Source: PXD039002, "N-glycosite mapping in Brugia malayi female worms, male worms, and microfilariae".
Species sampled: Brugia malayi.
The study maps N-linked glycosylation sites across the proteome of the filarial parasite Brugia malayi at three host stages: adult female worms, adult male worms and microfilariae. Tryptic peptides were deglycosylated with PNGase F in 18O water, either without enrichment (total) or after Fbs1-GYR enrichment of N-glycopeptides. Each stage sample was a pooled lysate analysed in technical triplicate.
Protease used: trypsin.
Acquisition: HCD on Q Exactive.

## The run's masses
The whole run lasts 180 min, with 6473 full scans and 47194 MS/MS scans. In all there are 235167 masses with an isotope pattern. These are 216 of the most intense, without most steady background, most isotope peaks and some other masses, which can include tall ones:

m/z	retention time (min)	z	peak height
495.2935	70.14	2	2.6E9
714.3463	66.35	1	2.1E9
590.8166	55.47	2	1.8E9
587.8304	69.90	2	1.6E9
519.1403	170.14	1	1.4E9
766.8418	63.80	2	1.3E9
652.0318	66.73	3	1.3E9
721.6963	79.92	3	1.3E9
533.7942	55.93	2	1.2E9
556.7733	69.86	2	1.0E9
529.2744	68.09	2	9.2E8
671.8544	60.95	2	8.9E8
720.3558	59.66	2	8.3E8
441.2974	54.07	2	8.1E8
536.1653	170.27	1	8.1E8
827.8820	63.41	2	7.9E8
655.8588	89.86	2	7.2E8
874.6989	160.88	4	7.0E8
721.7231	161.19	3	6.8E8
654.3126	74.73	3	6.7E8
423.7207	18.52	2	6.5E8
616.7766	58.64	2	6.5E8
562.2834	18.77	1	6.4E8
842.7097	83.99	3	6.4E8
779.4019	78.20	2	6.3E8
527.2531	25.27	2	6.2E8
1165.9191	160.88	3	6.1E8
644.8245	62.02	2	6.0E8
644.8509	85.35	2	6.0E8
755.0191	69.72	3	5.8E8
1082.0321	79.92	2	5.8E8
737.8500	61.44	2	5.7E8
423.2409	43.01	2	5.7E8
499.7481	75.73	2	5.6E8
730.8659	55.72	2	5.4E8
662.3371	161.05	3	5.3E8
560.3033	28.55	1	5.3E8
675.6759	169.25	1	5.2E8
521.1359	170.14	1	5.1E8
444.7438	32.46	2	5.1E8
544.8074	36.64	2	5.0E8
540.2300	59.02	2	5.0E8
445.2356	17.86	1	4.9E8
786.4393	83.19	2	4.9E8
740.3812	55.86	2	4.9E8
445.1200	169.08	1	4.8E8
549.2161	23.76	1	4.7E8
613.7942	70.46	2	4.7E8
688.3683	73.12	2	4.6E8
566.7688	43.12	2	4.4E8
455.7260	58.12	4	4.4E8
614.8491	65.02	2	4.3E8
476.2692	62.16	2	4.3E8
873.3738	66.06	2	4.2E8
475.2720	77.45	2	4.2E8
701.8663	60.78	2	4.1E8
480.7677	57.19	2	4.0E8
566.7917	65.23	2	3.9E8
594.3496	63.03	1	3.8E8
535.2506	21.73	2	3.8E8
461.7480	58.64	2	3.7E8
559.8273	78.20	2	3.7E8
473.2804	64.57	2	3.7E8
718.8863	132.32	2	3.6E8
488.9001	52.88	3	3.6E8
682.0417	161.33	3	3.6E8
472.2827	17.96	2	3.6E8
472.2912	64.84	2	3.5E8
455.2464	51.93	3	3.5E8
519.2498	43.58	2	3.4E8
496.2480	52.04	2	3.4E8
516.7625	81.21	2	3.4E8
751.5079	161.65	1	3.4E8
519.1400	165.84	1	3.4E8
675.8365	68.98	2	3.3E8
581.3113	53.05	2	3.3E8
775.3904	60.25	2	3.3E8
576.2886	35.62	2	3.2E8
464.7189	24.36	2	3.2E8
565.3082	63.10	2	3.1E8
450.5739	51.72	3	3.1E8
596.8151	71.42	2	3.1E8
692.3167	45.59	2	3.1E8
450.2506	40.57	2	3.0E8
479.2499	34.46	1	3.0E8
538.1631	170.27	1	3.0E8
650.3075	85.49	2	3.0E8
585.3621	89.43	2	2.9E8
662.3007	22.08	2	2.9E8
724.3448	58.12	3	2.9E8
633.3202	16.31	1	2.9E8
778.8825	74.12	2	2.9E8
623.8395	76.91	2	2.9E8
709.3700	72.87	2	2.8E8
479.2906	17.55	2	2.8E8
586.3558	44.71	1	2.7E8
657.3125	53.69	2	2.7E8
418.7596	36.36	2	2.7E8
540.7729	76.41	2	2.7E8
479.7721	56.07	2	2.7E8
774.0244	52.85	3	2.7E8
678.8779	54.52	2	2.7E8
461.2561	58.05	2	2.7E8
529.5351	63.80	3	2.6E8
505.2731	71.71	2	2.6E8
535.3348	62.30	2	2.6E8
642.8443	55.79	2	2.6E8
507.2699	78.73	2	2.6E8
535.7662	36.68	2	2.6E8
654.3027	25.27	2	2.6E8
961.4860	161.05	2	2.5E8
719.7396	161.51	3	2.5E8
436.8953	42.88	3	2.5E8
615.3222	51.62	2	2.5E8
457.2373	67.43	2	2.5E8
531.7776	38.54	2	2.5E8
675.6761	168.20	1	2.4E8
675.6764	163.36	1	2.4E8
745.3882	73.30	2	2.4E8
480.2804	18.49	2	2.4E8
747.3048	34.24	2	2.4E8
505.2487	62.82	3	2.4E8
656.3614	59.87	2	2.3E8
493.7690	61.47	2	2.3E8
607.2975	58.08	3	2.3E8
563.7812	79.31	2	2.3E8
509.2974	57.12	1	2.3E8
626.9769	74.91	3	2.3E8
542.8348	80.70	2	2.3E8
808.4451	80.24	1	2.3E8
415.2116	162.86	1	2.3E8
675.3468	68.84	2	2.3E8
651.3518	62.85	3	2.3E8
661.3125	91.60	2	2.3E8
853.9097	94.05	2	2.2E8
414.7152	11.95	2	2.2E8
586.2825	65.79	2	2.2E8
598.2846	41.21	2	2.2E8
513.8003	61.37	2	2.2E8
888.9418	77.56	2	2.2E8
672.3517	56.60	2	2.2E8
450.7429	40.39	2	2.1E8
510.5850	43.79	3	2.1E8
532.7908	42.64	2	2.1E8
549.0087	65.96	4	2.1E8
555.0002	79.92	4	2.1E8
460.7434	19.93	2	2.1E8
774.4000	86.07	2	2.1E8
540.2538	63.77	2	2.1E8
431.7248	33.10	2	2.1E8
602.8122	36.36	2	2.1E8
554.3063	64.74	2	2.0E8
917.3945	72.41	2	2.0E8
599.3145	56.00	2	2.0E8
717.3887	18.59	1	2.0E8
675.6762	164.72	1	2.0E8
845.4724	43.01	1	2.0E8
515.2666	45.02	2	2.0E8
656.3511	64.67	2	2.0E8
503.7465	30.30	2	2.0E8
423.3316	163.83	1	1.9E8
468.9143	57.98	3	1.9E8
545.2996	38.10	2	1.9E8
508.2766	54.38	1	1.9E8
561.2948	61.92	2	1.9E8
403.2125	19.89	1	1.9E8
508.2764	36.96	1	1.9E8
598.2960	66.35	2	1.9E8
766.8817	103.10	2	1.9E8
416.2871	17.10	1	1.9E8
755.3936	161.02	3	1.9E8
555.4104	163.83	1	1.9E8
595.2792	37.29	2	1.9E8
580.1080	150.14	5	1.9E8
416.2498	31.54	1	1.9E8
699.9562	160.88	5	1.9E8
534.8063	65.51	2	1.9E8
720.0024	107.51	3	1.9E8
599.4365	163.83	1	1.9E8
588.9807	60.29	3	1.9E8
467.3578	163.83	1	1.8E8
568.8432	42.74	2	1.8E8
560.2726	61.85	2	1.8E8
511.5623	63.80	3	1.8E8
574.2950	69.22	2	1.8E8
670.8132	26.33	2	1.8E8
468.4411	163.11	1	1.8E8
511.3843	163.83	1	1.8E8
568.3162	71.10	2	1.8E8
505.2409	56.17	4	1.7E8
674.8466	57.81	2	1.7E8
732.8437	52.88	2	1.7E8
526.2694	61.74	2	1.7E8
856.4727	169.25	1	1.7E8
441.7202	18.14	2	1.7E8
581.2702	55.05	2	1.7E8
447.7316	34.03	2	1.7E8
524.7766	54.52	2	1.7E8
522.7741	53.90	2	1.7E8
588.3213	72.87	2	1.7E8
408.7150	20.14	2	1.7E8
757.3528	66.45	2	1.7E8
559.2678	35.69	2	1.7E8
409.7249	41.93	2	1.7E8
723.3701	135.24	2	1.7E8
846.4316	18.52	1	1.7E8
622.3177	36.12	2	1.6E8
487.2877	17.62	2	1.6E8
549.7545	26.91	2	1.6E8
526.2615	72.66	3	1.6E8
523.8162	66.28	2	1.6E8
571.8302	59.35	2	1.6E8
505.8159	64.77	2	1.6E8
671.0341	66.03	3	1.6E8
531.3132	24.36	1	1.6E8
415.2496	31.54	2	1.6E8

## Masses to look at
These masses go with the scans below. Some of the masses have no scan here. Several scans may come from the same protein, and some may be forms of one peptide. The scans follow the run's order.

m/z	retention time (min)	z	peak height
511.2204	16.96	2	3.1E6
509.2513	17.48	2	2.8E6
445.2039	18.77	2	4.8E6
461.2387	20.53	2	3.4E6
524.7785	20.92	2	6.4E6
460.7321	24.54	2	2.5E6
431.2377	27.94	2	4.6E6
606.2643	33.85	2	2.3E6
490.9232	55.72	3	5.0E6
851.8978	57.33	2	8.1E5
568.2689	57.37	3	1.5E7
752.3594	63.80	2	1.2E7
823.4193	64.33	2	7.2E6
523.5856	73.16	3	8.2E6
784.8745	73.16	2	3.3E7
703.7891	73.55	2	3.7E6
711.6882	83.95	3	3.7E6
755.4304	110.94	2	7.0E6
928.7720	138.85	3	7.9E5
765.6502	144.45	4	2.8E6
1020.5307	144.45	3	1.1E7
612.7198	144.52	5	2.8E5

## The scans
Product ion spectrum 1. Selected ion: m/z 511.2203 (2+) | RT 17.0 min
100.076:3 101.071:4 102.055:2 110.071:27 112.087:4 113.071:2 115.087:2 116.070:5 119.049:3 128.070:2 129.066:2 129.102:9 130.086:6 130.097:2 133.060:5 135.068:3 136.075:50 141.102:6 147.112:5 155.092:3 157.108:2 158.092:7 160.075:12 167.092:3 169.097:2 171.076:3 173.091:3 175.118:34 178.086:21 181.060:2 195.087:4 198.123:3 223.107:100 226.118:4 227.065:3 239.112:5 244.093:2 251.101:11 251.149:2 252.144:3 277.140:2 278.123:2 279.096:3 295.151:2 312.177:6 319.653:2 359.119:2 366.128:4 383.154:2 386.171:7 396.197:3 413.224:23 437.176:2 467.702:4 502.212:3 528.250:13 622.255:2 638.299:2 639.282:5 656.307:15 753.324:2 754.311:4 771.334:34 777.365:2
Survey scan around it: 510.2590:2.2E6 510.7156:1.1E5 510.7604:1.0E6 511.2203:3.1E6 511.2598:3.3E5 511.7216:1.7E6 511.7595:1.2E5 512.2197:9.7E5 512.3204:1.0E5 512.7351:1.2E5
Plausible peptides:
* SYDQDTHR (secure, 99%)
Protein: Bm5950, isoform a (Bm5950, A0A0J9XPZ5)
Identified fragments:
| m/z | ion |
|---|---|
| 101.071 | Imm-Q |
| 110.071 | Imm-H |
| 112.087 | Imm-R-NH3 |
| 136.075 | Imm-Y |
| 157.108 | y1-H2O |
| 158.092 | y1-NH3 |
| 175.118 | y1 |
| 223.107 | a2 |
| 239.112 | internal TH |
| 244.093 | internal DQ |
| 251.101 | b2 |
| 279.096 | internal YD |
| 295.151 | y2-NH3 |
| 312.177 | y2 |
| 319.653 | y5-H2O^2+ |
| 359.119 | internal DQD |
| 366.128 | b3 |
| 386.171 | y6^2+ |
| 396.197 | y3-NH3 |
| 413.224 | y3 |
| 467.702 | y7^2+ |
| 502.212 | parent-H2O^2+ |
| 528.250 | y4 |
| 638.299 | y5-H2O |
| 639.282 | y5-NH3 |
| 656.307 | y5 |
| 753.324 | y6-H2O |
| 754.311 | y6-NH3 |
| 771.334 | y6 |

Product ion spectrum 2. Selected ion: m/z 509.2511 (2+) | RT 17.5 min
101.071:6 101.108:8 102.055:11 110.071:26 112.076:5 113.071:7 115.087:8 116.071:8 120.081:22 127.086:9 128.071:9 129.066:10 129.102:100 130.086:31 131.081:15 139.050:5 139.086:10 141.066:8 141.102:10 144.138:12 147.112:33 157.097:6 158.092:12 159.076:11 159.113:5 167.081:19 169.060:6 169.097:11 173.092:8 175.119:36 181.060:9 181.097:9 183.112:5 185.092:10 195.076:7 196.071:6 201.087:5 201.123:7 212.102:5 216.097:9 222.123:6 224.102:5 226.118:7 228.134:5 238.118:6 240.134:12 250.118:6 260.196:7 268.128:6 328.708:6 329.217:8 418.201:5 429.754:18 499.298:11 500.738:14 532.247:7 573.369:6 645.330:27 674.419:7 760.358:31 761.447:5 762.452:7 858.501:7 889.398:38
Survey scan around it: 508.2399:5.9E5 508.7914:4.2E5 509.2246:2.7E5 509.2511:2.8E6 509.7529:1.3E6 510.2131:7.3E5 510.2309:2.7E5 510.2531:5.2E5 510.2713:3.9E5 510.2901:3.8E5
Plausible peptides:
* KEDLNNER (secure, 99%)
Protein: Bm5950, isoform a (Bm5950, A0A0J9XPZ5)
Identified fragments:
| m/z | ion |
|---|---|
| 101.108 | a1 |
| 102.055 | Imm-E |
| 158.092 | y1-NH3 |
| 175.119 | y1 |
| 240.134 | b2-H2O |
| 418.201 | y3 |
| 500.738 | parent-NH3^2+ |
| 532.247 | y4 |
| 645.330 | y5 |
| 760.358 | y6 |
| 889.398 | y7 |

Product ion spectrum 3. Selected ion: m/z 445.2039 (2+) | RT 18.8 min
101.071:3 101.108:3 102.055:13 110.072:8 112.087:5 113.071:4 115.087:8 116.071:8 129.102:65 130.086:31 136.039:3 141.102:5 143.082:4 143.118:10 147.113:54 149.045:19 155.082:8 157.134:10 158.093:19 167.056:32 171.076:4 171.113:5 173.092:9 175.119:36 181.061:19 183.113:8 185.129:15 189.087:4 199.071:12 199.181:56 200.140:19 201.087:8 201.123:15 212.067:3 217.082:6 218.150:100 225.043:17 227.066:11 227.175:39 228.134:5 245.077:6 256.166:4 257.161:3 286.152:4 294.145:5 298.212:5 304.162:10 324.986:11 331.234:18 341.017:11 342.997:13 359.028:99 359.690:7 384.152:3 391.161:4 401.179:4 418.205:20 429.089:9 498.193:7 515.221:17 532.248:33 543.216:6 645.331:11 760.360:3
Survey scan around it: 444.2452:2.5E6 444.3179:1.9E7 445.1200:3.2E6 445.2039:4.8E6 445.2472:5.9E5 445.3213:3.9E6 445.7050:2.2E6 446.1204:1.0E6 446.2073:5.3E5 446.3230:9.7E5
Relative to scan 2, this peptide measures about 128.09 Da lighter. The peaks in common include that scan's y1, y3, y4, y5 and y6.
Plausible peptides:
* EDLNNER (secure, 99%)
Protein: Bm5950, isoform a (Bm5950, A0A0J9XPZ5)
Identified fragments:
| m/z | ion |
|---|---|
| 102.055 | a1 |
| 112.087 | Imm-R-NH3 |
| 158.093 | y1-NH3 |
| 175.119 | y1 |
| 217.082 | a2 |
| 227.066 | b2-H2O |
| 245.077 | b2 |
| 286.152 | y2-H2O |
| 304.162 | y2 |
| 401.179 | y3-NH3 |
| 418.205 | y3 |
| 515.221 | y4-NH3 |
| 532.248 | y4 |
| 645.331 | y5 |
| 760.360 | y6 |

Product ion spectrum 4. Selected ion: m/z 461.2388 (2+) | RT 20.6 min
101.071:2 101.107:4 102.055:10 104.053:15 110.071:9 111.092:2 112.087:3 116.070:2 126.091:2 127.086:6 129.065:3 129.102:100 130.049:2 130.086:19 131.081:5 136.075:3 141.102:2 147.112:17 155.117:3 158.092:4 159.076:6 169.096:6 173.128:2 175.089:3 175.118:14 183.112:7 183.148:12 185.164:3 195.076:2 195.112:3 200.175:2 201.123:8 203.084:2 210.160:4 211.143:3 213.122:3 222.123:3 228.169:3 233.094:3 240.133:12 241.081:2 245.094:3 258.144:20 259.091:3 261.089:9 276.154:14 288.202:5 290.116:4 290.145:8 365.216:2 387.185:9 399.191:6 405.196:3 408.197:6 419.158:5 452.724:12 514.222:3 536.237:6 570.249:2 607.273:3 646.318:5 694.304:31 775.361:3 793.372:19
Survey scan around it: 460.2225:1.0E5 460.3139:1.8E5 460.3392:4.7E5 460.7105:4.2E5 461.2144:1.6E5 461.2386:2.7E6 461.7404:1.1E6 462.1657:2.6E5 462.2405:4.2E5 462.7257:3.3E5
Plausible peptides:
* KVSAMEEK (secure, 99%)
Protein: Bm5950, isoform a (Bm5950, A0A0J9XPZ5)
Identified fragments:
| m/z | ion |
|---|---|
| 101.107 | a1 |
| 102.055 | Imm-E |
| 104.053 | Imm-M |
| 129.102 | y1-H2O |
| 130.086 | y1-NH3 |
| 147.112 | y1 |
| 200.175 | a2 |
| 210.160 | b2-H2O |
| 211.143 | b2-NH3 |
| 228.169 | b2 |
| 258.144 | y2-H2O |
| 276.154 | y2 |
| 290.116 | internal SAM |
| 387.185 | y3-H2O |
| 405.196 | y3 |
| 419.158 | internal SAME |
| 452.724 | parent-NH3^2+ |
| 536.237 | y4 |
| 607.273 | y5 |
| 646.318 | b6 |
| 694.304 | y6 |
| 775.361 | b7 |
| 793.372 | y7 |

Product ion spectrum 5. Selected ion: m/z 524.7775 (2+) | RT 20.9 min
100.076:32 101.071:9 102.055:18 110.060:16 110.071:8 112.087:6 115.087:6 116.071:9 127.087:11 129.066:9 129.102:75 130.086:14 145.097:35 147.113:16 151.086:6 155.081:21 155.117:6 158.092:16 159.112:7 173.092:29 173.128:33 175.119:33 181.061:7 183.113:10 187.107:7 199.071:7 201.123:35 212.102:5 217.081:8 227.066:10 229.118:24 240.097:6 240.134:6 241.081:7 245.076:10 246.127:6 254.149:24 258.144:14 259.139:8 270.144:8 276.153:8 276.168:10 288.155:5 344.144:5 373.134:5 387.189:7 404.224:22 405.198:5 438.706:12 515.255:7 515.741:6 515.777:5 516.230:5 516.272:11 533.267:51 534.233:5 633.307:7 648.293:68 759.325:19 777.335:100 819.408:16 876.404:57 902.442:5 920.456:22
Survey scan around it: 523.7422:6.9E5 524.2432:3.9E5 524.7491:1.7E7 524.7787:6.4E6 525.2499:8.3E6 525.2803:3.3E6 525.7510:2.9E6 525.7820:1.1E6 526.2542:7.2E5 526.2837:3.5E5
Plausible peptides:
* KTSVVEEEK (probable, 90%)
Protein: Bm5950, isoform a (Bm5950, A0A0J9XPZ5)
Identified fragments:
| m/z | ion |
|---|---|
| 102.055 | Imm-E |
| 129.102 | y1-H2O |
| 130.086 | y1-NH3 |
| 147.113 | y1 |
| 258.144 | y2-H2O |
| 276.153 | y2 |
| 387.189 | y3-H2O |
| 405.198 | y3 |
| 515.777 | parent-H2O^2+ |
| 516.230 | y4-H2O |
| 534.233 | y4 |
| 633.307 | y5 |
| 819.408 | y7 |
| 902.442 | b8 |
| 920.456 | y8 |
Further peaks fit a co-eluting peptide: ATVEDEQTR, 2+, precursor 524.75. Ions: b2 173.092, y1 175.119, y2 276.168, y3 404.224, y4 533.267, y5 648.293, y6 777.335, y7 876.404

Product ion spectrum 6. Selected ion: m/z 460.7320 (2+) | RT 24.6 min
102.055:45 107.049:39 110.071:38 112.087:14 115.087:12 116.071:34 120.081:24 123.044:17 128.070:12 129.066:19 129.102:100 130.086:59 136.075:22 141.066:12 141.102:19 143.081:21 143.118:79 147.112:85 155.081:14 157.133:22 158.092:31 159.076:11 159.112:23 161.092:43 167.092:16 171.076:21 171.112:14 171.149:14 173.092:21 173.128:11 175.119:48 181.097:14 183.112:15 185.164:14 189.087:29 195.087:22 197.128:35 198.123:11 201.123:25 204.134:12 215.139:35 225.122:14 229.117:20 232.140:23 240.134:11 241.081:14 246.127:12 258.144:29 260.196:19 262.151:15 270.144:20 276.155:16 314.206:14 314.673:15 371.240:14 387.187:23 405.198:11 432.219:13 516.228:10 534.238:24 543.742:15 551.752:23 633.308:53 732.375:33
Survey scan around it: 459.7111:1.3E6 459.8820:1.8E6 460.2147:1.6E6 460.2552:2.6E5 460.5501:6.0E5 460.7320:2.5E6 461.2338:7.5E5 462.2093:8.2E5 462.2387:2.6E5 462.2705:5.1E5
Relative to scan 5, this peptide measures about 128.09 Da lighter. Recurring here: that scan's y1, y2, y3, y4 and y5.
Plausible peptides:
* TSVVEEEK (secure, 99%)
Protein: Bm5950, isoform a (Bm5950, A0A0J9XPZ5)
Identified fragments:
| m/z | ion |
|---|---|
| 102.055 | Imm-E |
| 129.102 | y1-H2O |
| 130.086 | y1-NH3 |
| 147.112 | y1 |
| 161.092 | a2 |
| 171.076 | b2-H2O |
| 189.087 | b2 |
| 258.144 | y2-H2O |
| 270.144 | b3-H2O |
| 276.155 | y2 |
| 387.187 | y3-H2O |
| 405.198 | y3 |
| 516.228 | y4-H2O |
| 534.238 | y4 |
| 633.308 | y5 |
| 732.375 | y6 |

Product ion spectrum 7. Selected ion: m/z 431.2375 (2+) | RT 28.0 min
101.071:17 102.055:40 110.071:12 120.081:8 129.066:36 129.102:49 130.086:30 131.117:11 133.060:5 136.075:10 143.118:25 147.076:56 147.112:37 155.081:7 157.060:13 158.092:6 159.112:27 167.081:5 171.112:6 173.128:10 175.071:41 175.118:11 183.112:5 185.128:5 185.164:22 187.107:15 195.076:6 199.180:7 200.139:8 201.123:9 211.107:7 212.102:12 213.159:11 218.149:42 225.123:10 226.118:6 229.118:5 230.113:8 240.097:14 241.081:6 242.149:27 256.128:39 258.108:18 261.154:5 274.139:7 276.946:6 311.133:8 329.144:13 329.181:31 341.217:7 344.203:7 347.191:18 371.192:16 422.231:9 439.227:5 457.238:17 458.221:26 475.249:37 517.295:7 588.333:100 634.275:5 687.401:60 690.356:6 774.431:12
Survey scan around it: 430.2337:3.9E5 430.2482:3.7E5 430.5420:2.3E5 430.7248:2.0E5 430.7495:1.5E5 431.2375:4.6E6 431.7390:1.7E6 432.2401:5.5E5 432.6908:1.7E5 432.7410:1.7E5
Plausible peptides:
* SSVIQEAK (secure, 99%)
Protein: Bm5950, isoform a (Bm5950, A0A0J9XPZ5)
Identified fragments:
| m/z | ion |
|---|---|
| 101.071 | Imm-Q |
| 102.055 | Imm-E |
| 129.102 | y1-H2O |
| 130.086 | y1-NH3 |
| 147.076 | a2 |
| 147.112 | y1 |
| 157.060 | b2-H2O |
| 159.112 | internal SV-CO |
| 175.071 | b2 |
| 185.164 | internal VI-CO |
| 187.107 | internal SV |
| 200.139 | y2-H2O |
| 201.123 | y2-NH3 |
| 213.159 | internal VI |
| 218.149 | y2 |
| 230.113 | internal QE-CO |
| 240.097 | internal QE-H2O |
| 242.149 | internal IQ |
| 256.128 | b3-H2O |
| 258.108 | internal QE |
| 274.139 | b3 |
| 311.133 | internal QEA-H2O |
| 329.144 | internal QEA |
| 329.181 | y3-H2O |
| 341.217 | internal VIQ |
| 344.203 | y6^2+ |
| 347.191 | y3 |
| 371.192 | internal IQE |
| 422.231 | parent-H2O^2+ |
| 457.238 | y4-H2O |
| 458.221 | y4-NH3 |
| 475.249 | y4 |
| 588.333 | y5 |
| 687.401 | y6 |
| 774.431 | y7 |

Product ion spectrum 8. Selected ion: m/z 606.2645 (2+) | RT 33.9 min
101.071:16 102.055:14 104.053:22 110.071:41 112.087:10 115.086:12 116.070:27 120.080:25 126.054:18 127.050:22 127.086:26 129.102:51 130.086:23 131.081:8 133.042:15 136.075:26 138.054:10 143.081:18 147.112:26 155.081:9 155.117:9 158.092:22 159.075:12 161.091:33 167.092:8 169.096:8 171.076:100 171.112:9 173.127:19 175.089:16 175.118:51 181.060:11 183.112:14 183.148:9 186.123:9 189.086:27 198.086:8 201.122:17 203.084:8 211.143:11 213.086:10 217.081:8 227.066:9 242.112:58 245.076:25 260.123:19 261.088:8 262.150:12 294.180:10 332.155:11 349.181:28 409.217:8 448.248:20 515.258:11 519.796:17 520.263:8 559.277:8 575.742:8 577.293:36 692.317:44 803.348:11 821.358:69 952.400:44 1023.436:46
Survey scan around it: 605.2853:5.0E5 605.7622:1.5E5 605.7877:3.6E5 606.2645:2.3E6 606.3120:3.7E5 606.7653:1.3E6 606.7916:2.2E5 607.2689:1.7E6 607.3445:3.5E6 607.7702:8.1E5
Plausible peptides:
* TSAMEDEVSSR (secure, 99%)
Protein: Bm5950, isoform a (Bm5950, A0A0J9XPZ5)
Identified fragments:
| m/z | ion |
|---|---|
| 102.055 | Imm-E |
| 104.053 | Imm-M |
| 112.087 | Imm-R-NH3 |
| 131.081 | internal SA-CO |
| 158.092 | y1-NH3 |
| 159.075 | internal SA |
| 161.091 | a2 |
| 171.076 | b2-H2O |
| 175.089 | internal AM-CO |
| 175.118 | y1 |
| 189.086 | b2 |
| 203.084 | internal AM |
| 217.081 | internal ED-CO |
| 227.066 | internal ED-H2O |
| 242.112 | b3-H2O |
| 245.076 | internal ED |
| 260.123 | b3 |
| 261.088 | internal ME |
| 262.150 | y2 |
| 332.155 | y3-NH3 |
| 349.181 | y3 |
| 448.248 | y4 |
| 559.277 | y5-H2O |
| 577.293 | y5 |
| 692.317 | y6 |
| 803.348 | y7-H2O |
| 821.358 | y7 |
| 952.400 | y8 |
| 1023.436 | y9 |

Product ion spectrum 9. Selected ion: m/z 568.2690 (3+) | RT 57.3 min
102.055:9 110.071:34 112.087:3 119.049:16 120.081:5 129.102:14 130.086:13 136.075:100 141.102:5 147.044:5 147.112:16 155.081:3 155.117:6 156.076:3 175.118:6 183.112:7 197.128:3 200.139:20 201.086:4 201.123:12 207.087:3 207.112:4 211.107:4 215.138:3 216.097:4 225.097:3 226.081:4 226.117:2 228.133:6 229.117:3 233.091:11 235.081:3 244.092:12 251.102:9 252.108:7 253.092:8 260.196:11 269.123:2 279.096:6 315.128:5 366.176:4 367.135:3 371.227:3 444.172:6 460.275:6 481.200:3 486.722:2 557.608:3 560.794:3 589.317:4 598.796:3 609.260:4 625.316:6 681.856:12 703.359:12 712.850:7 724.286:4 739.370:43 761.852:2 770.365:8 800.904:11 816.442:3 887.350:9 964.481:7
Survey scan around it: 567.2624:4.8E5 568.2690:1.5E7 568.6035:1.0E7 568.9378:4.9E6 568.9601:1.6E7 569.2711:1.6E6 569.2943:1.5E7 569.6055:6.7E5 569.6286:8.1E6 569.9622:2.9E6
Plausible peptides:
* YDLDHNEINEAEIK (secure, 99%)
Protein: Bm5950, isoform a (Bm5950, A0A0J9XPZ5)
Identified fragments:
| m/z | ion |
|---|---|
| 102.055 | Imm-E |
| 110.071 | Imm-H |
| 129.102 | y1-H2O |
| 130.086 | y1-NH3 |
| 136.075 | Imm-Y |
| 147.112 | y1 |
| 200.139 | internal IN-CO |
| 201.086 | internal EA |
| 201.123 | internal DL-CO |
| 216.097 | internal NE-CO |
| 225.097 | internal DH-CO |
| 226.081 | internal NE-H2O |
| 228.133 | internal IN |
| 229.117 | internal DL |
| 244.092 | internal NE |
| 251.102 | a2 |
| 252.108 | internal HN |
| 253.092 | internal DH |
| 260.196 | y2 |
| 279.096 | b2 |
| 315.128 | internal NEA |
| 366.176 | internal LDH |
| 367.135 | internal DHN |
| 371.227 | y3-H2O |
| 444.172 | internal NEAE |
| 460.275 | y4 |
| 481.200 | internal DLDH |
| 589.317 | y5 |
| 598.796 | y10^2+ |
| 703.359 | y6 |
| 712.850 | y12^2+ |
| 761.852 | y13-NH3^2+ |
| 770.365 | y13^2+ |
| 816.442 | y7 |
| 887.350 | b7 |

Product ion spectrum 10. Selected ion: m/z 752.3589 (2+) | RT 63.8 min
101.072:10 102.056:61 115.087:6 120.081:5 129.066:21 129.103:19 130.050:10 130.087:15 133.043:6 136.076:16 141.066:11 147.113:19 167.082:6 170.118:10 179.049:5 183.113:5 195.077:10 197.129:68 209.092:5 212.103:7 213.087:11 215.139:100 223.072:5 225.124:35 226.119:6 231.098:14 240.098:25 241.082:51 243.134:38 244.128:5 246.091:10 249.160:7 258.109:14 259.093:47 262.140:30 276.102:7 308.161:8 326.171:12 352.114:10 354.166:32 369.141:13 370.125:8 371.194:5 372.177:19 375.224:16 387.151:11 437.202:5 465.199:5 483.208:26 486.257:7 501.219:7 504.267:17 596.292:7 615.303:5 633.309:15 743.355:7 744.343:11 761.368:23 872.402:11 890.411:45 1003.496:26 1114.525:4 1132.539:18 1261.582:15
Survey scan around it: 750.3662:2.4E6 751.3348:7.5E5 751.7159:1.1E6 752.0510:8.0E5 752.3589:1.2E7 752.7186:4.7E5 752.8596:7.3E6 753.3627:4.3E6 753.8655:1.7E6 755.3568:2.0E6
Plausible peptides:
* ELEELEQEELDK (secure, 99%)
Protein: Bm2970 (bma-vps-32.1, A0A0K0J890)
Identified fragments:
| m/z | ion |
|---|---|
| 101.072 | Imm-Q |
| 102.056 | a1 |
| 129.103 | y1-H2O |
| 130.087 | y1-NH3 |
| 147.113 | y1 |
| 215.139 | a2 |
| 225.124 | b2-H2O |
| 231.098 | internal EE-CO |
| 240.098 | internal EQ-H2O |
| 241.082 | internal EE-H2O |
| 243.134 | b2 |
| 244.128 | y2-H2O |
| 258.109 | internal EQ |
| 259.093 | internal EE |
| 262.140 | y2 |
| 354.166 | b3-H2O |
| 369.141 | internal EQE-H2O |
| 371.194 | internal LEQ |
| 372.177 | b3 |
| 375.224 | y3 |
| 387.151 | internal EQE |
| 483.208 | b4-H2O |
| 486.257 | y4-H2O |
| 501.219 | b4 |
| 504.267 | y4 |
| 596.292 | b5-H2O |
| 615.303 | y5-H2O |
| 633.309 | y5 |
| 744.343 | y6-NH3 |
| 761.368 | y6 |
| 872.402 | y7-H2O |
| 890.411 | y7 |
| 1003.496 | y8 |
| 1114.525 | y9-H2O |
| 1132.539 | y9 |
| 1261.582 | y10 |

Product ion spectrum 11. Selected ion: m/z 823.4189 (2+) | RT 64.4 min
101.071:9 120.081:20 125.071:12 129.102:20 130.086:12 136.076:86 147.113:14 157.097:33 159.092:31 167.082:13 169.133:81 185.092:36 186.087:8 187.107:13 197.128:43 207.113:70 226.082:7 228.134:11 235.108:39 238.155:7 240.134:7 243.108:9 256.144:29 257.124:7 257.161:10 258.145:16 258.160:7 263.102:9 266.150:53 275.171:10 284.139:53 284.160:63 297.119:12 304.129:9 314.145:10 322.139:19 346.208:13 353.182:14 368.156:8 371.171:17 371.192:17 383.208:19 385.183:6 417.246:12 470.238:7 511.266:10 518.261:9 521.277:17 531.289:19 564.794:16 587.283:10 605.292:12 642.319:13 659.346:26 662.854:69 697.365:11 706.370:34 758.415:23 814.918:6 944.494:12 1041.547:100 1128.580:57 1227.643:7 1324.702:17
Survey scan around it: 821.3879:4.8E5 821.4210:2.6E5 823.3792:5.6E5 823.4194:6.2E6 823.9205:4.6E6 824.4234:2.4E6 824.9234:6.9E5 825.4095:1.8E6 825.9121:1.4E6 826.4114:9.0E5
Plausible peptides:
* AYSPVSPWVQNAAQK (secure, 99%)
Protein: Bm5950, isoform a (Bm5950, A0A0J9XPZ5)
Identified fragments:
| m/z | ion |
|---|---|
| 101.071 | Imm-Q |
| 129.102 | y1-H2O |
| 130.086 | y1-NH3 |
| 136.076 | Imm-Y |
| 147.113 | y1 |
| 157.097 | internal SP-CO |
| 159.092 | Imm-W |
| 167.082 | internal SP-H2O |
| 169.133 | internal PV-CO |
| 185.092 | internal SP |
| 186.087 | internal NA |
| 187.107 | internal VS |
| 197.128 | internal PV |
| 207.113 | a2 |
| 228.134 | internal VQ |
| 235.108 | b2 |
| 243.108 | internal QN |
| 256.144 | internal PW-CO |
| 257.124 | internal NAA |
| 257.161 | y2-H2O |
| 258.145 | y2-NH3 |
| 266.150 | internal SPV-H2O |
| 275.171 | y2 |
| 284.139 | internal PW |
| 284.160 | internal SPV |
| 304.129 | b3-H2O |
| 314.145 | internal QNA |
| 322.139 | b3 |
| 346.208 | y3 |
| 371.171 | internal SPW |
| 371.192 | internal SPVS |
| 383.208 | internal PWV |
| 385.183 | internal QNAA |
| 417.246 | y4 |
| 470.238 | internal VSPW |
| 511.266 | internal PWVQ |
| 518.261 | b5 |
| 521.277 | y9^2+ |
| 531.289 | y5 |
| 564.794 | y10^2+ |
| 587.283 | b6-H2O |
| 605.292 | b6 |
| 642.319 | y6-NH3 |
| 659.346 | y6 |
| 662.854 | y12^2+ |
| 697.365 | y13-H2O^2+ |
| 706.370 | y13^2+ |
| 758.415 | y7 |
| 944.494 | y8 |
| 1041.547 | y9 |
| 1128.580 | y10 |
| 1227.643 | y11 |
| 1324.702 | y12 |

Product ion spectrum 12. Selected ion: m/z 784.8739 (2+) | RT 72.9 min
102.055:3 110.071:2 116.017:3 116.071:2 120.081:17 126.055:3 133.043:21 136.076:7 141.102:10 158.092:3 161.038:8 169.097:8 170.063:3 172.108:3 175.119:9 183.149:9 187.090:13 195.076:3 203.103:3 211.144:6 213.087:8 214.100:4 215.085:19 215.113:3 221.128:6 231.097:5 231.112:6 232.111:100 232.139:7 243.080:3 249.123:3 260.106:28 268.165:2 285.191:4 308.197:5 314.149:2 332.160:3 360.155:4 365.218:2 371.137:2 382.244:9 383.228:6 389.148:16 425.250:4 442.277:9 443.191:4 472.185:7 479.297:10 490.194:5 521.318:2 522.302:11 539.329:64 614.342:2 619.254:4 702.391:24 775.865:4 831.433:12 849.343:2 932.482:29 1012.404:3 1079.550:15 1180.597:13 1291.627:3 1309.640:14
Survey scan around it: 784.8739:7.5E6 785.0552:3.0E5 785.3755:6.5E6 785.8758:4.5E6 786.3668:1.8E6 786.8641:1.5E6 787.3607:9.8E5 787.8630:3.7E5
Plausible peptides:
* C[Carbamidomethyl]VETFTEYPPLGR (secure, 99%)
Protein: Elongation factor 1-alpha (Bm5195, A0A1I9G191)
Identified fragments:
| m/z | ion |
|---|---|
| 102.055 | Imm-E |
| 120.081 | Imm-F |
| 133.043 | a1 |
| 136.076 | Imm-Y |
| 158.092 | y1-NH3 |
| 175.119 | y1 |
| 183.149 | internal PL-CO |
| 203.103 | internal ET-CO |
| 211.144 | internal PL |
| 213.087 | internal ET-H2O |
| 215.113 | y2-NH3 |
| 221.128 | internal TF-CO |
| 231.097 | internal ET |
| 231.112 | internal TF-H2O |
| 232.111 | a2 |
| 232.139 | y2 |
| 249.123 | internal TF |
| 260.106 | b2 |
| 268.165 | internal PLG |
| 308.197 | internal PPL |
| 365.218 | internal PPLG |
| 371.137 | b3-H2O |
| 389.148 | b3 |
| 425.250 | y4-NH3 |
| 442.277 | y4 |
| 472.185 | b4-H2O |
| 490.194 | b4 |
| 522.302 | y5-NH3 |
| 539.329 | y5 |
| 619.254 | b5-H2O |
| 702.391 | y6 |
| 775.865 | parent-H2O^2+ |
| 831.433 | y7 |
| 849.343 | b7-H2O |
| 932.482 | y8 |
| 1012.404 | b8-H2O |
| 1079.550 | y9 |
| 1180.597 | y10 |
| 1291.627 | y11-H2O |
| 1309.640 | y11 |

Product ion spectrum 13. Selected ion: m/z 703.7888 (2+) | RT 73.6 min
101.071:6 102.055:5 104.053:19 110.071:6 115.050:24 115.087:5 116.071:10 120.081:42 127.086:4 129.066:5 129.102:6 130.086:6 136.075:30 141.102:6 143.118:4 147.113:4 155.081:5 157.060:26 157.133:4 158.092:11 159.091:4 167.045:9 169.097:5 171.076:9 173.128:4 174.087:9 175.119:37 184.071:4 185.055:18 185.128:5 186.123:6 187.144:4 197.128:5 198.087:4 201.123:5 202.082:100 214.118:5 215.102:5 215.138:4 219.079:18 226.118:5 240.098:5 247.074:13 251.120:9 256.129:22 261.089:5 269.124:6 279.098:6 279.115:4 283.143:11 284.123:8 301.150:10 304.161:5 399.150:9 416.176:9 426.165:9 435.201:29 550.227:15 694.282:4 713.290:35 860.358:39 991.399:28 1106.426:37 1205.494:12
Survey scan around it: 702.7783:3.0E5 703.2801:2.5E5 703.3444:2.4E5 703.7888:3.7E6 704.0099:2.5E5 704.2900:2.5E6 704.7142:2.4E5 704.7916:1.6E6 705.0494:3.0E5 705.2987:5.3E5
Plausible peptides:
* SNVDMFYDMER (secure, 99%)
Protein: Bm5950, isoform a (Bm5950, A0A0J9XPZ5)
Identified fragments:
| m/z | ion |
|---|---|
| 102.055 | Imm-E |
| 104.053 | Imm-M |
| 120.081 | Imm-F |
| 136.075 | Imm-Y |
| 158.092 | y1-NH3 |
| 174.087 | a2 |
| 175.119 | y1 |
| 184.071 | b2-H2O |
| 185.055 | b2-NH3 |
| 186.123 | internal NV-CO |
| 202.082 | b2 |
| 214.118 | internal NV |
| 215.102 | internal VD |
| 219.079 | internal DM-CO |
| 247.074 | internal DM |
| 251.120 | internal MF-CO |
| 261.089 | internal ME |
| 279.098 | internal YD |
| 279.115 | internal MF |
| 283.143 | b3-H2O |
| 284.123 | b3-NH3 |
| 301.150 | b3 |
| 304.161 | y2 |
| 399.150 | b4-NH3 |
| 416.176 | b4 |
| 426.165 | internal FYD |
| 435.201 | y3 |
| 550.227 | y4 |
| 694.282 | b6 |
| 713.290 | y5 |
| 860.358 | y6 |
| 991.399 | y7 |
| 1106.426 | y8 |
| 1205.494 | y9 |

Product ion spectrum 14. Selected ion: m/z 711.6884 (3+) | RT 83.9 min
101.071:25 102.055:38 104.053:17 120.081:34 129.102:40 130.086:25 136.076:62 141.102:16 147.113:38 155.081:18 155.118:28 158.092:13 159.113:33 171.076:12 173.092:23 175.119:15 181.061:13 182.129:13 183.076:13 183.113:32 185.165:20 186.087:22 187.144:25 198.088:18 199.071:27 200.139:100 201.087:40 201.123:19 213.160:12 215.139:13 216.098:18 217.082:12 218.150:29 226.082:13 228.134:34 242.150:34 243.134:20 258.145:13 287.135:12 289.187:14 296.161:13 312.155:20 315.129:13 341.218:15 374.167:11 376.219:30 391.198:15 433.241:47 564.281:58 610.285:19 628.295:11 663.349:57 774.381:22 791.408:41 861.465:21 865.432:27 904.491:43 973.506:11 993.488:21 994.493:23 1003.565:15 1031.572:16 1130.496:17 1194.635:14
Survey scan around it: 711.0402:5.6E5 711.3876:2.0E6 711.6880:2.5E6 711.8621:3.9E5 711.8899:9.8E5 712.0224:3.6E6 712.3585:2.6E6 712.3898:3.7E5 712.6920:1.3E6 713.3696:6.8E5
Plausible peptides:
* EALENASTNAEVLQVMGSAAK (secure, 99%)
Protein: Bm2970 (bma-vps-32.1, A0A0K0J890)
Identified fragments:
| m/z | ion |
|---|---|
| 101.071 | Imm-Q |
| 102.055 | a1 |
| 104.053 | Imm-M |
| 129.102 | y1-H2O |
| 130.086 | y1-NH3 |
| 147.113 | y1 |
| 158.092 | internal NA-CO |
| 173.092 | a2 |
| 183.076 | b2-H2O |
| 185.165 | internal VL-CO |
| 186.087 | internal NA |
| 198.088 | internal TN-H2O |
| 200.139 | y2-H2O |
| 201.087 | b2 |
| 201.123 | y2-NH3 |
| 213.160 | internal VL |
| 215.139 | internal LE-CO |
| 216.098 | internal TN |
| 218.150 | y2 |
| 228.134 | internal QV |
| 242.150 | internal LQ |
| 243.134 | internal LE |
| 287.135 | internal TNA |
| 289.187 | y3 |
| 296.161 | b3-H2O |
| 315.129 | internal ENA |
| 341.218 | internal VLQ |
| 374.167 | internal NAST |
| 376.219 | y4 |
| 433.241 | y5 |
| 564.281 | y6 |
| 610.285 | b6-H2O |
| 628.295 | b6 |
| 663.349 | y7 |
| 774.381 | y8-NH3 |
| 791.408 | y8 |
| 904.491 | y9 |
| 1003.565 | y10 |
| 1130.496 | b11 |

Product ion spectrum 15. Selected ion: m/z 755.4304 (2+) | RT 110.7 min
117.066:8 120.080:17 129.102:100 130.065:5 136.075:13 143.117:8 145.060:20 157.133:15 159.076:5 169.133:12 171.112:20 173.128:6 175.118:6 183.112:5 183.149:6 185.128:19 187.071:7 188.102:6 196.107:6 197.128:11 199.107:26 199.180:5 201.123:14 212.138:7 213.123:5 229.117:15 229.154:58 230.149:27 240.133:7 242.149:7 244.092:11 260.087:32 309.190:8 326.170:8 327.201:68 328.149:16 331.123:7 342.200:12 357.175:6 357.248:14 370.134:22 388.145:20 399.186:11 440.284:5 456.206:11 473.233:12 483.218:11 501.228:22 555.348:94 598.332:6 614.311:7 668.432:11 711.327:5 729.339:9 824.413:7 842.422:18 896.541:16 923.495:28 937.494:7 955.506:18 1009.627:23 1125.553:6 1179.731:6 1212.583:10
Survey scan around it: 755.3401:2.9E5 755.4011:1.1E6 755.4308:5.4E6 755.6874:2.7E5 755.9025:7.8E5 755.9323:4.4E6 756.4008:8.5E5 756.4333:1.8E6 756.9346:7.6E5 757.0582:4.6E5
Plausible peptides:
* SGDAGIIDLIPTKPL (secure, 99%)
Protein: Elongation factor 1-alpha (Bm5195, A0A1I9G191)
Identified fragments:
| m/z | ion |
|---|---|
| 117.066 | a2 |
| 143.117 | internal GI-CO |
| 145.060 | b2 |
| 159.076 | internal DA-CO |
| 171.112 | internal GI |
| 187.071 | internal DA |
| 199.107 | internal PT |
| 201.123 | internal ID-CO |
| 212.138 | internal TK-H2O |
| 229.117 | internal ID |
| 229.154 | y2 |
| 230.149 | internal TK |
| 242.149 | internal AGI |
| 244.092 | internal GDA |
| 260.087 | b3 |
| 309.190 | internal PTK-H2O |
| 327.201 | internal PTK |
| 331.123 | b4 |
| 342.200 | internal IID |
| 357.175 | internal DAGI |
| 357.248 | y3 |
| 370.134 | b5-H2O |
| 388.145 | b5 |
| 440.284 | y4-H2O |
| 473.233 | a6 |
| 483.218 | b6-H2O |
| 501.228 | b6 |
| 555.348 | y5 |
| 614.311 | b7 |
| 668.432 | y6 |
| 711.327 | b8-H2O |
| 729.339 | b8 |
| 824.413 | b9-H2O |
| 842.422 | b9 |
| 896.541 | y8 |
| 937.494 | b10-H2O |
| 955.506 | b10 |
| 1009.627 | y9 |
| 1179.731 | y11 |

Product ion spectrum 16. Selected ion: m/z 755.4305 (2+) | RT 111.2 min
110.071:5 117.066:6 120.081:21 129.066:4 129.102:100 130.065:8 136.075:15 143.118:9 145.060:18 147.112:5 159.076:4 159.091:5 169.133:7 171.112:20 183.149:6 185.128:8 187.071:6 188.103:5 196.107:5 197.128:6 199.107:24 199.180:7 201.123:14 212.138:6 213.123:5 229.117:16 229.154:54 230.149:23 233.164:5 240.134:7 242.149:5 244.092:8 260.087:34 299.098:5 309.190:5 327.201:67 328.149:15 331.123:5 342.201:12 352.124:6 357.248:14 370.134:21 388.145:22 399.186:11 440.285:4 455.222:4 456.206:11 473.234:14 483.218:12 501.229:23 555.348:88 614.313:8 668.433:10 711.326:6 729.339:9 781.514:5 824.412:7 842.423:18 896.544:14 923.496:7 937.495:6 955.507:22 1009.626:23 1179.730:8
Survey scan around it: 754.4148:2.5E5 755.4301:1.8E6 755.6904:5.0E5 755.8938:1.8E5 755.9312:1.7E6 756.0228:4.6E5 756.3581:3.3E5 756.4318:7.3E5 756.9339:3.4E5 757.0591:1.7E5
Same precursor as scan 15. The peaks in common include that scan's b10, y2, y3, y5, y6, y8, y9 and y11.
Plausible peptides:
* SGDAGIIDLIPTKPL (secure, 99%)
Protein: Elongation factor 1-alpha (Bm5195, A0A1I9G191)
Identified fragments:
| m/z | ion |
|---|---|
| 117.066 | a2 |
| 129.066 | internal AG |
| 143.118 | internal GI-CO |
| 145.060 | b2 |
| 159.076 | internal DA-CO |
| 171.112 | internal GI |
| 187.071 | internal DA |
| 199.107 | internal PT |
| 201.123 | internal ID-CO |
| 212.138 | internal TK-H2O |
| 229.117 | internal ID |
| 229.154 | y2 |
| 230.149 | internal TK |
| 242.149 | internal AGI |
| 244.092 | internal GDA |
| 260.087 | b3 |
| 309.190 | internal PTK-H2O |
| 327.201 | internal PTK |
| 331.123 | b4 |
| 342.201 | internal IID |
| 357.248 | y3 |
| 370.134 | b5-H2O |
| 388.145 | b5 |
| 440.285 | y4-H2O |
| 473.234 | a6 |
| 483.218 | b6-H2O |
| 501.229 | b6 |
| 555.348 | y5 |
| 614.313 | b7 |
| 668.433 | y6 |
| 711.326 | b8-H2O |
| 729.339 | b8 |
| 781.514 | y7 |
| 824.412 | b9-H2O |
| 842.423 | b9 |
| 896.544 | y8 |
| 937.495 | b10-H2O |
| 955.507 | b10 |
| 1009.626 | y9 |
| 1179.730 | y11 |

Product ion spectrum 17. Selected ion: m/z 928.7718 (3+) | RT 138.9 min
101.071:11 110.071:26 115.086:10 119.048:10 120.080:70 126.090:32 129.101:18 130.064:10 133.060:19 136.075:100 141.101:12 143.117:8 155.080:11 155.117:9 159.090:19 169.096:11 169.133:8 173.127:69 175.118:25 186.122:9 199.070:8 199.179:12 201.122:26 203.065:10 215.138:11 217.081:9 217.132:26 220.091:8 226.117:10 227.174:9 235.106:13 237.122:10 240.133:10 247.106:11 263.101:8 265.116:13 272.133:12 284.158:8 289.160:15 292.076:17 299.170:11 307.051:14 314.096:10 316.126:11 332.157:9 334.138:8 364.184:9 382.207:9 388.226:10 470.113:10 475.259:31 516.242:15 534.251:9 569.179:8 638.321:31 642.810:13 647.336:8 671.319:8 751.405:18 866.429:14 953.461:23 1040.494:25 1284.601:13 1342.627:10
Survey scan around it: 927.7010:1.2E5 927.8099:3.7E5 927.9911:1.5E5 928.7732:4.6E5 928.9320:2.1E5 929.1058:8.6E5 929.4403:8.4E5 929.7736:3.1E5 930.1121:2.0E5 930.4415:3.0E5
Plausible peptides:
* SIYTSIFDDTVNSGPFSSDLYSVNR (secure, 99%)
Protein: Bm5950, isoform a (Bm5950, A0A0J9XPZ5)
Identified fragments:
| m/z | ion |
|---|---|
| 120.080 | Imm-F |
| 136.075 | Imm-Y |
| 155.080 | internal GP |
| 173.127 | a2 |
| 175.118 | y1 |
| 199.070 | internal DT-H2O |
| 201.122 | b2 |
| 203.065 | internal SD |
| 217.081 | internal DT |
| 235.106 | internal FS |
| 237.122 | internal YT-CO |
| 247.106 | internal YT-H2O |
| 263.101 | internal FD |
| 265.116 | internal YT |
| 272.133 | y2-NH3 |
| 289.160 | y2 |
| 332.157 | internal PFS |
| 364.184 | b3 |
| 388.226 | y3 |
| 475.259 | y4 |
| 534.251 | b5-H2O |
| 638.321 | y5 |
| 642.810 | y11^2+ |
| 647.336 | b6-H2O |
| 671.319 | y12^2+ |
| 751.405 | y6 |
| 866.429 | y7 |
| 953.461 | y8 |
| 1040.494 | y9 |
| 1284.601 | y11 |

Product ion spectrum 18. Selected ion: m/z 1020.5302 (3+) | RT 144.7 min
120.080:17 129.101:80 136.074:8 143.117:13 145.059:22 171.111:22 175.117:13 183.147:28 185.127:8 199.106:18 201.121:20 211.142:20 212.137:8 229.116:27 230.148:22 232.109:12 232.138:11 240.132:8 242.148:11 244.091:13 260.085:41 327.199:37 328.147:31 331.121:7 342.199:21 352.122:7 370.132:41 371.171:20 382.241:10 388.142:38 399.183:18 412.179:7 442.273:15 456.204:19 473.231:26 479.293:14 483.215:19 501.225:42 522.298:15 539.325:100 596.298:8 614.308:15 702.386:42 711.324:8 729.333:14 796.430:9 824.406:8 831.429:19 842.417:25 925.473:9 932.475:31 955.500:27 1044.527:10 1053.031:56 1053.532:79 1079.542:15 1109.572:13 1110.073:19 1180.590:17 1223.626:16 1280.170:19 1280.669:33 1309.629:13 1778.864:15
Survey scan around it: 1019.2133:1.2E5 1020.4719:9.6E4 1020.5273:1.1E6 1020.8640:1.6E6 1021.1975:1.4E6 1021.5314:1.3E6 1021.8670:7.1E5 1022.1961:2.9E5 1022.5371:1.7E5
Compared with scan 12, the neutral mass is about 1490.84 Da heavier. Recurring here: scan 12's y4, y5, y6, y7, y8, y9, y10 and y11.
Plausible peptides:
* SGDAGIIDLIPTKPLC[Carbamidomethyl]VETFTEYPPLGR (secure, 99%)
Protein: Elongation factor 1-alpha (Bm5195, A0A1I9G191)
Identified fragments:
| m/z | ion |
|---|---|
| 120.080 | Imm-F |
| 136.074 | Imm-Y |
| 143.117 | internal GI-CO |
| 145.059 | b2 |
| 171.111 | internal GI |
| 175.117 | y1 |
| 183.147 | internal IP-CO |
| 199.106 | internal PT |
| 201.121 | internal ID-CO |
| 211.142 | internal IP |
| 212.137 | internal TK-H2O |
| 229.116 | internal ID |
| 230.148 | internal TK |
| 232.138 | y2 |
| 242.148 | internal AGI |
| 244.091 | internal GDA |
| 260.085 | b3 |
| 327.199 | internal PTK |
| 331.121 | b4 |
| 342.199 | internal IID |
| 370.132 | b5-H2O |
| 371.171 | internal PLC[Carbamidomethyl] |
| 388.142 | b5 |
| 442.273 | y4 |
| 473.231 | a6 |
| 483.215 | b6-H2O |
| 501.225 | b6 |
| 522.298 | y5-NH3 |
| 539.325 | y5 |
| 596.298 | b7-H2O |
| 614.308 | b7 |
| 702.386 | y6 |
| 711.324 | b8-H2O |
| 729.333 | b8 |
| 824.406 | b9-H2O |
| 831.429 | y7 |
| 842.417 | b9 |
| 932.475 | y8 |
| 955.500 | b10 |
| 1053.031 | y18^2+ |
| 1053.532 | y18^2+ isotope |
| 1079.542 | y9 |
| 1109.572 | y19^2+ |
| 1110.073 | y19^2+ isotope |
| 1180.590 | y10 |
| 1223.626 | y21^2+ |
| 1280.170 | y22^2+ |
| 1280.669 | y22^2+ isotope |
| 1309.629 | y11 |
| 1778.864 | y15 |

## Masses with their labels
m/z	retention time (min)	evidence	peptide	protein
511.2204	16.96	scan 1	SYDQDTHR	Bm5950, isoform a (A0A0J9XPZ5)
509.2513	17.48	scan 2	KEDLNNER	Bm5950, isoform a (A0A0J9XPZ5)
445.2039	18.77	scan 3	EDLNNER	Bm5950, isoform a (A0A0J9XPZ5)
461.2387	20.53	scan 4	KVSAMEEK	Bm5950, isoform a (A0A0J9XPZ5)
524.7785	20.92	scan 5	KTSVVEEEK	Bm5950, isoform a (A0A0J9XPZ5)
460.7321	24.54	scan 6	TSVVEEEK	Bm5950, isoform a (A0A0J9XPZ5)
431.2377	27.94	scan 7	SSVIQEAK	Bm5950, isoform a (A0A0J9XPZ5)
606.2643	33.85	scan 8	TSAMEDEVSSR	Bm5950, isoform a (A0A0J9XPZ5)
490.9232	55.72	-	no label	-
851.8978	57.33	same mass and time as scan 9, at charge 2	YDLDHNEINEAEIK	Bm5950, isoform a (A0A0J9XPZ5)
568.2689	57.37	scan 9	YDLDHNEINEAEIK	Bm5950, isoform a (A0A0J9XPZ5)
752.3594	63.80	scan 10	ELEELEQEELDK	bma-vps-32.1
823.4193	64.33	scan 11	AYSPVSPWVQNAAQK	Bm5950, isoform a (A0A0J9XPZ5)
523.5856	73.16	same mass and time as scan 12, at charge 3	C[Carbamidomethyl]VETFTEYPPLGR	Elongation factor 1-alpha (A0A1I9G191)
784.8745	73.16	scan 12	C[Carbamidomethyl]VETFTEYPPLGR	Elongation factor 1-alpha (A0A1I9G191)
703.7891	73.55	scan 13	SNVDMFYDMER	Bm5950, isoform a (A0A0J9XPZ5)
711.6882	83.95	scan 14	EALENASTNAEVLQVMGSAAK	bma-vps-32.1
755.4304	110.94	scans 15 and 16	SGDAGIIDLIPTKPL	Elongation factor 1-alpha (A0A1I9G191)
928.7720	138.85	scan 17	SIYTSIFDDTVNSGPFSSDLYSVNR	Bm5950, isoform a (A0A0J9XPZ5)
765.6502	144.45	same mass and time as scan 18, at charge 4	SGDAGIIDLIPTKPLC[Carbamidomethyl]VETFTEYPPLGR	Elongation factor 1-alpha (A0A1I9G191)
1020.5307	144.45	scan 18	SGDAGIIDLIPTKPLC[Carbamidomethyl]VETFTEYPPLGR	Elongation factor 1-alpha (A0A1I9G191)
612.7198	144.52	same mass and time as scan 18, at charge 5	SGDAGIIDLIPTKPLC[Carbamidomethyl]VETFTEYPPLGR	Elongation factor 1-alpha (A0A1I9G191)

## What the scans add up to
- Scans 1, 2, 3, 4, 5, 6, 7, 8, 9, 11, 13 and 17: 12 peptides of Bm5950, isoform a (Bm5950, A0A0J9XPZ5). These scans cover residues 102-115, 333-340, 443-453, 469-476, 508-515, 532-540, 725-732, 756-770, 785-809 and 903-913 of its 1018 residues.
- Scans 10 and 14: 2 peptides of Bm2970 (bma-vps-32.1, A0A0K0J890). These scans cover residues 93-113 and 166-177 of its 227 residues.
- Scans 12, 15, 16 and 18: 3 peptides of Elongation factor 1-alpha (Bm5195, A0A1I9G191). These scans cover residues 396-423 of its 467 residues.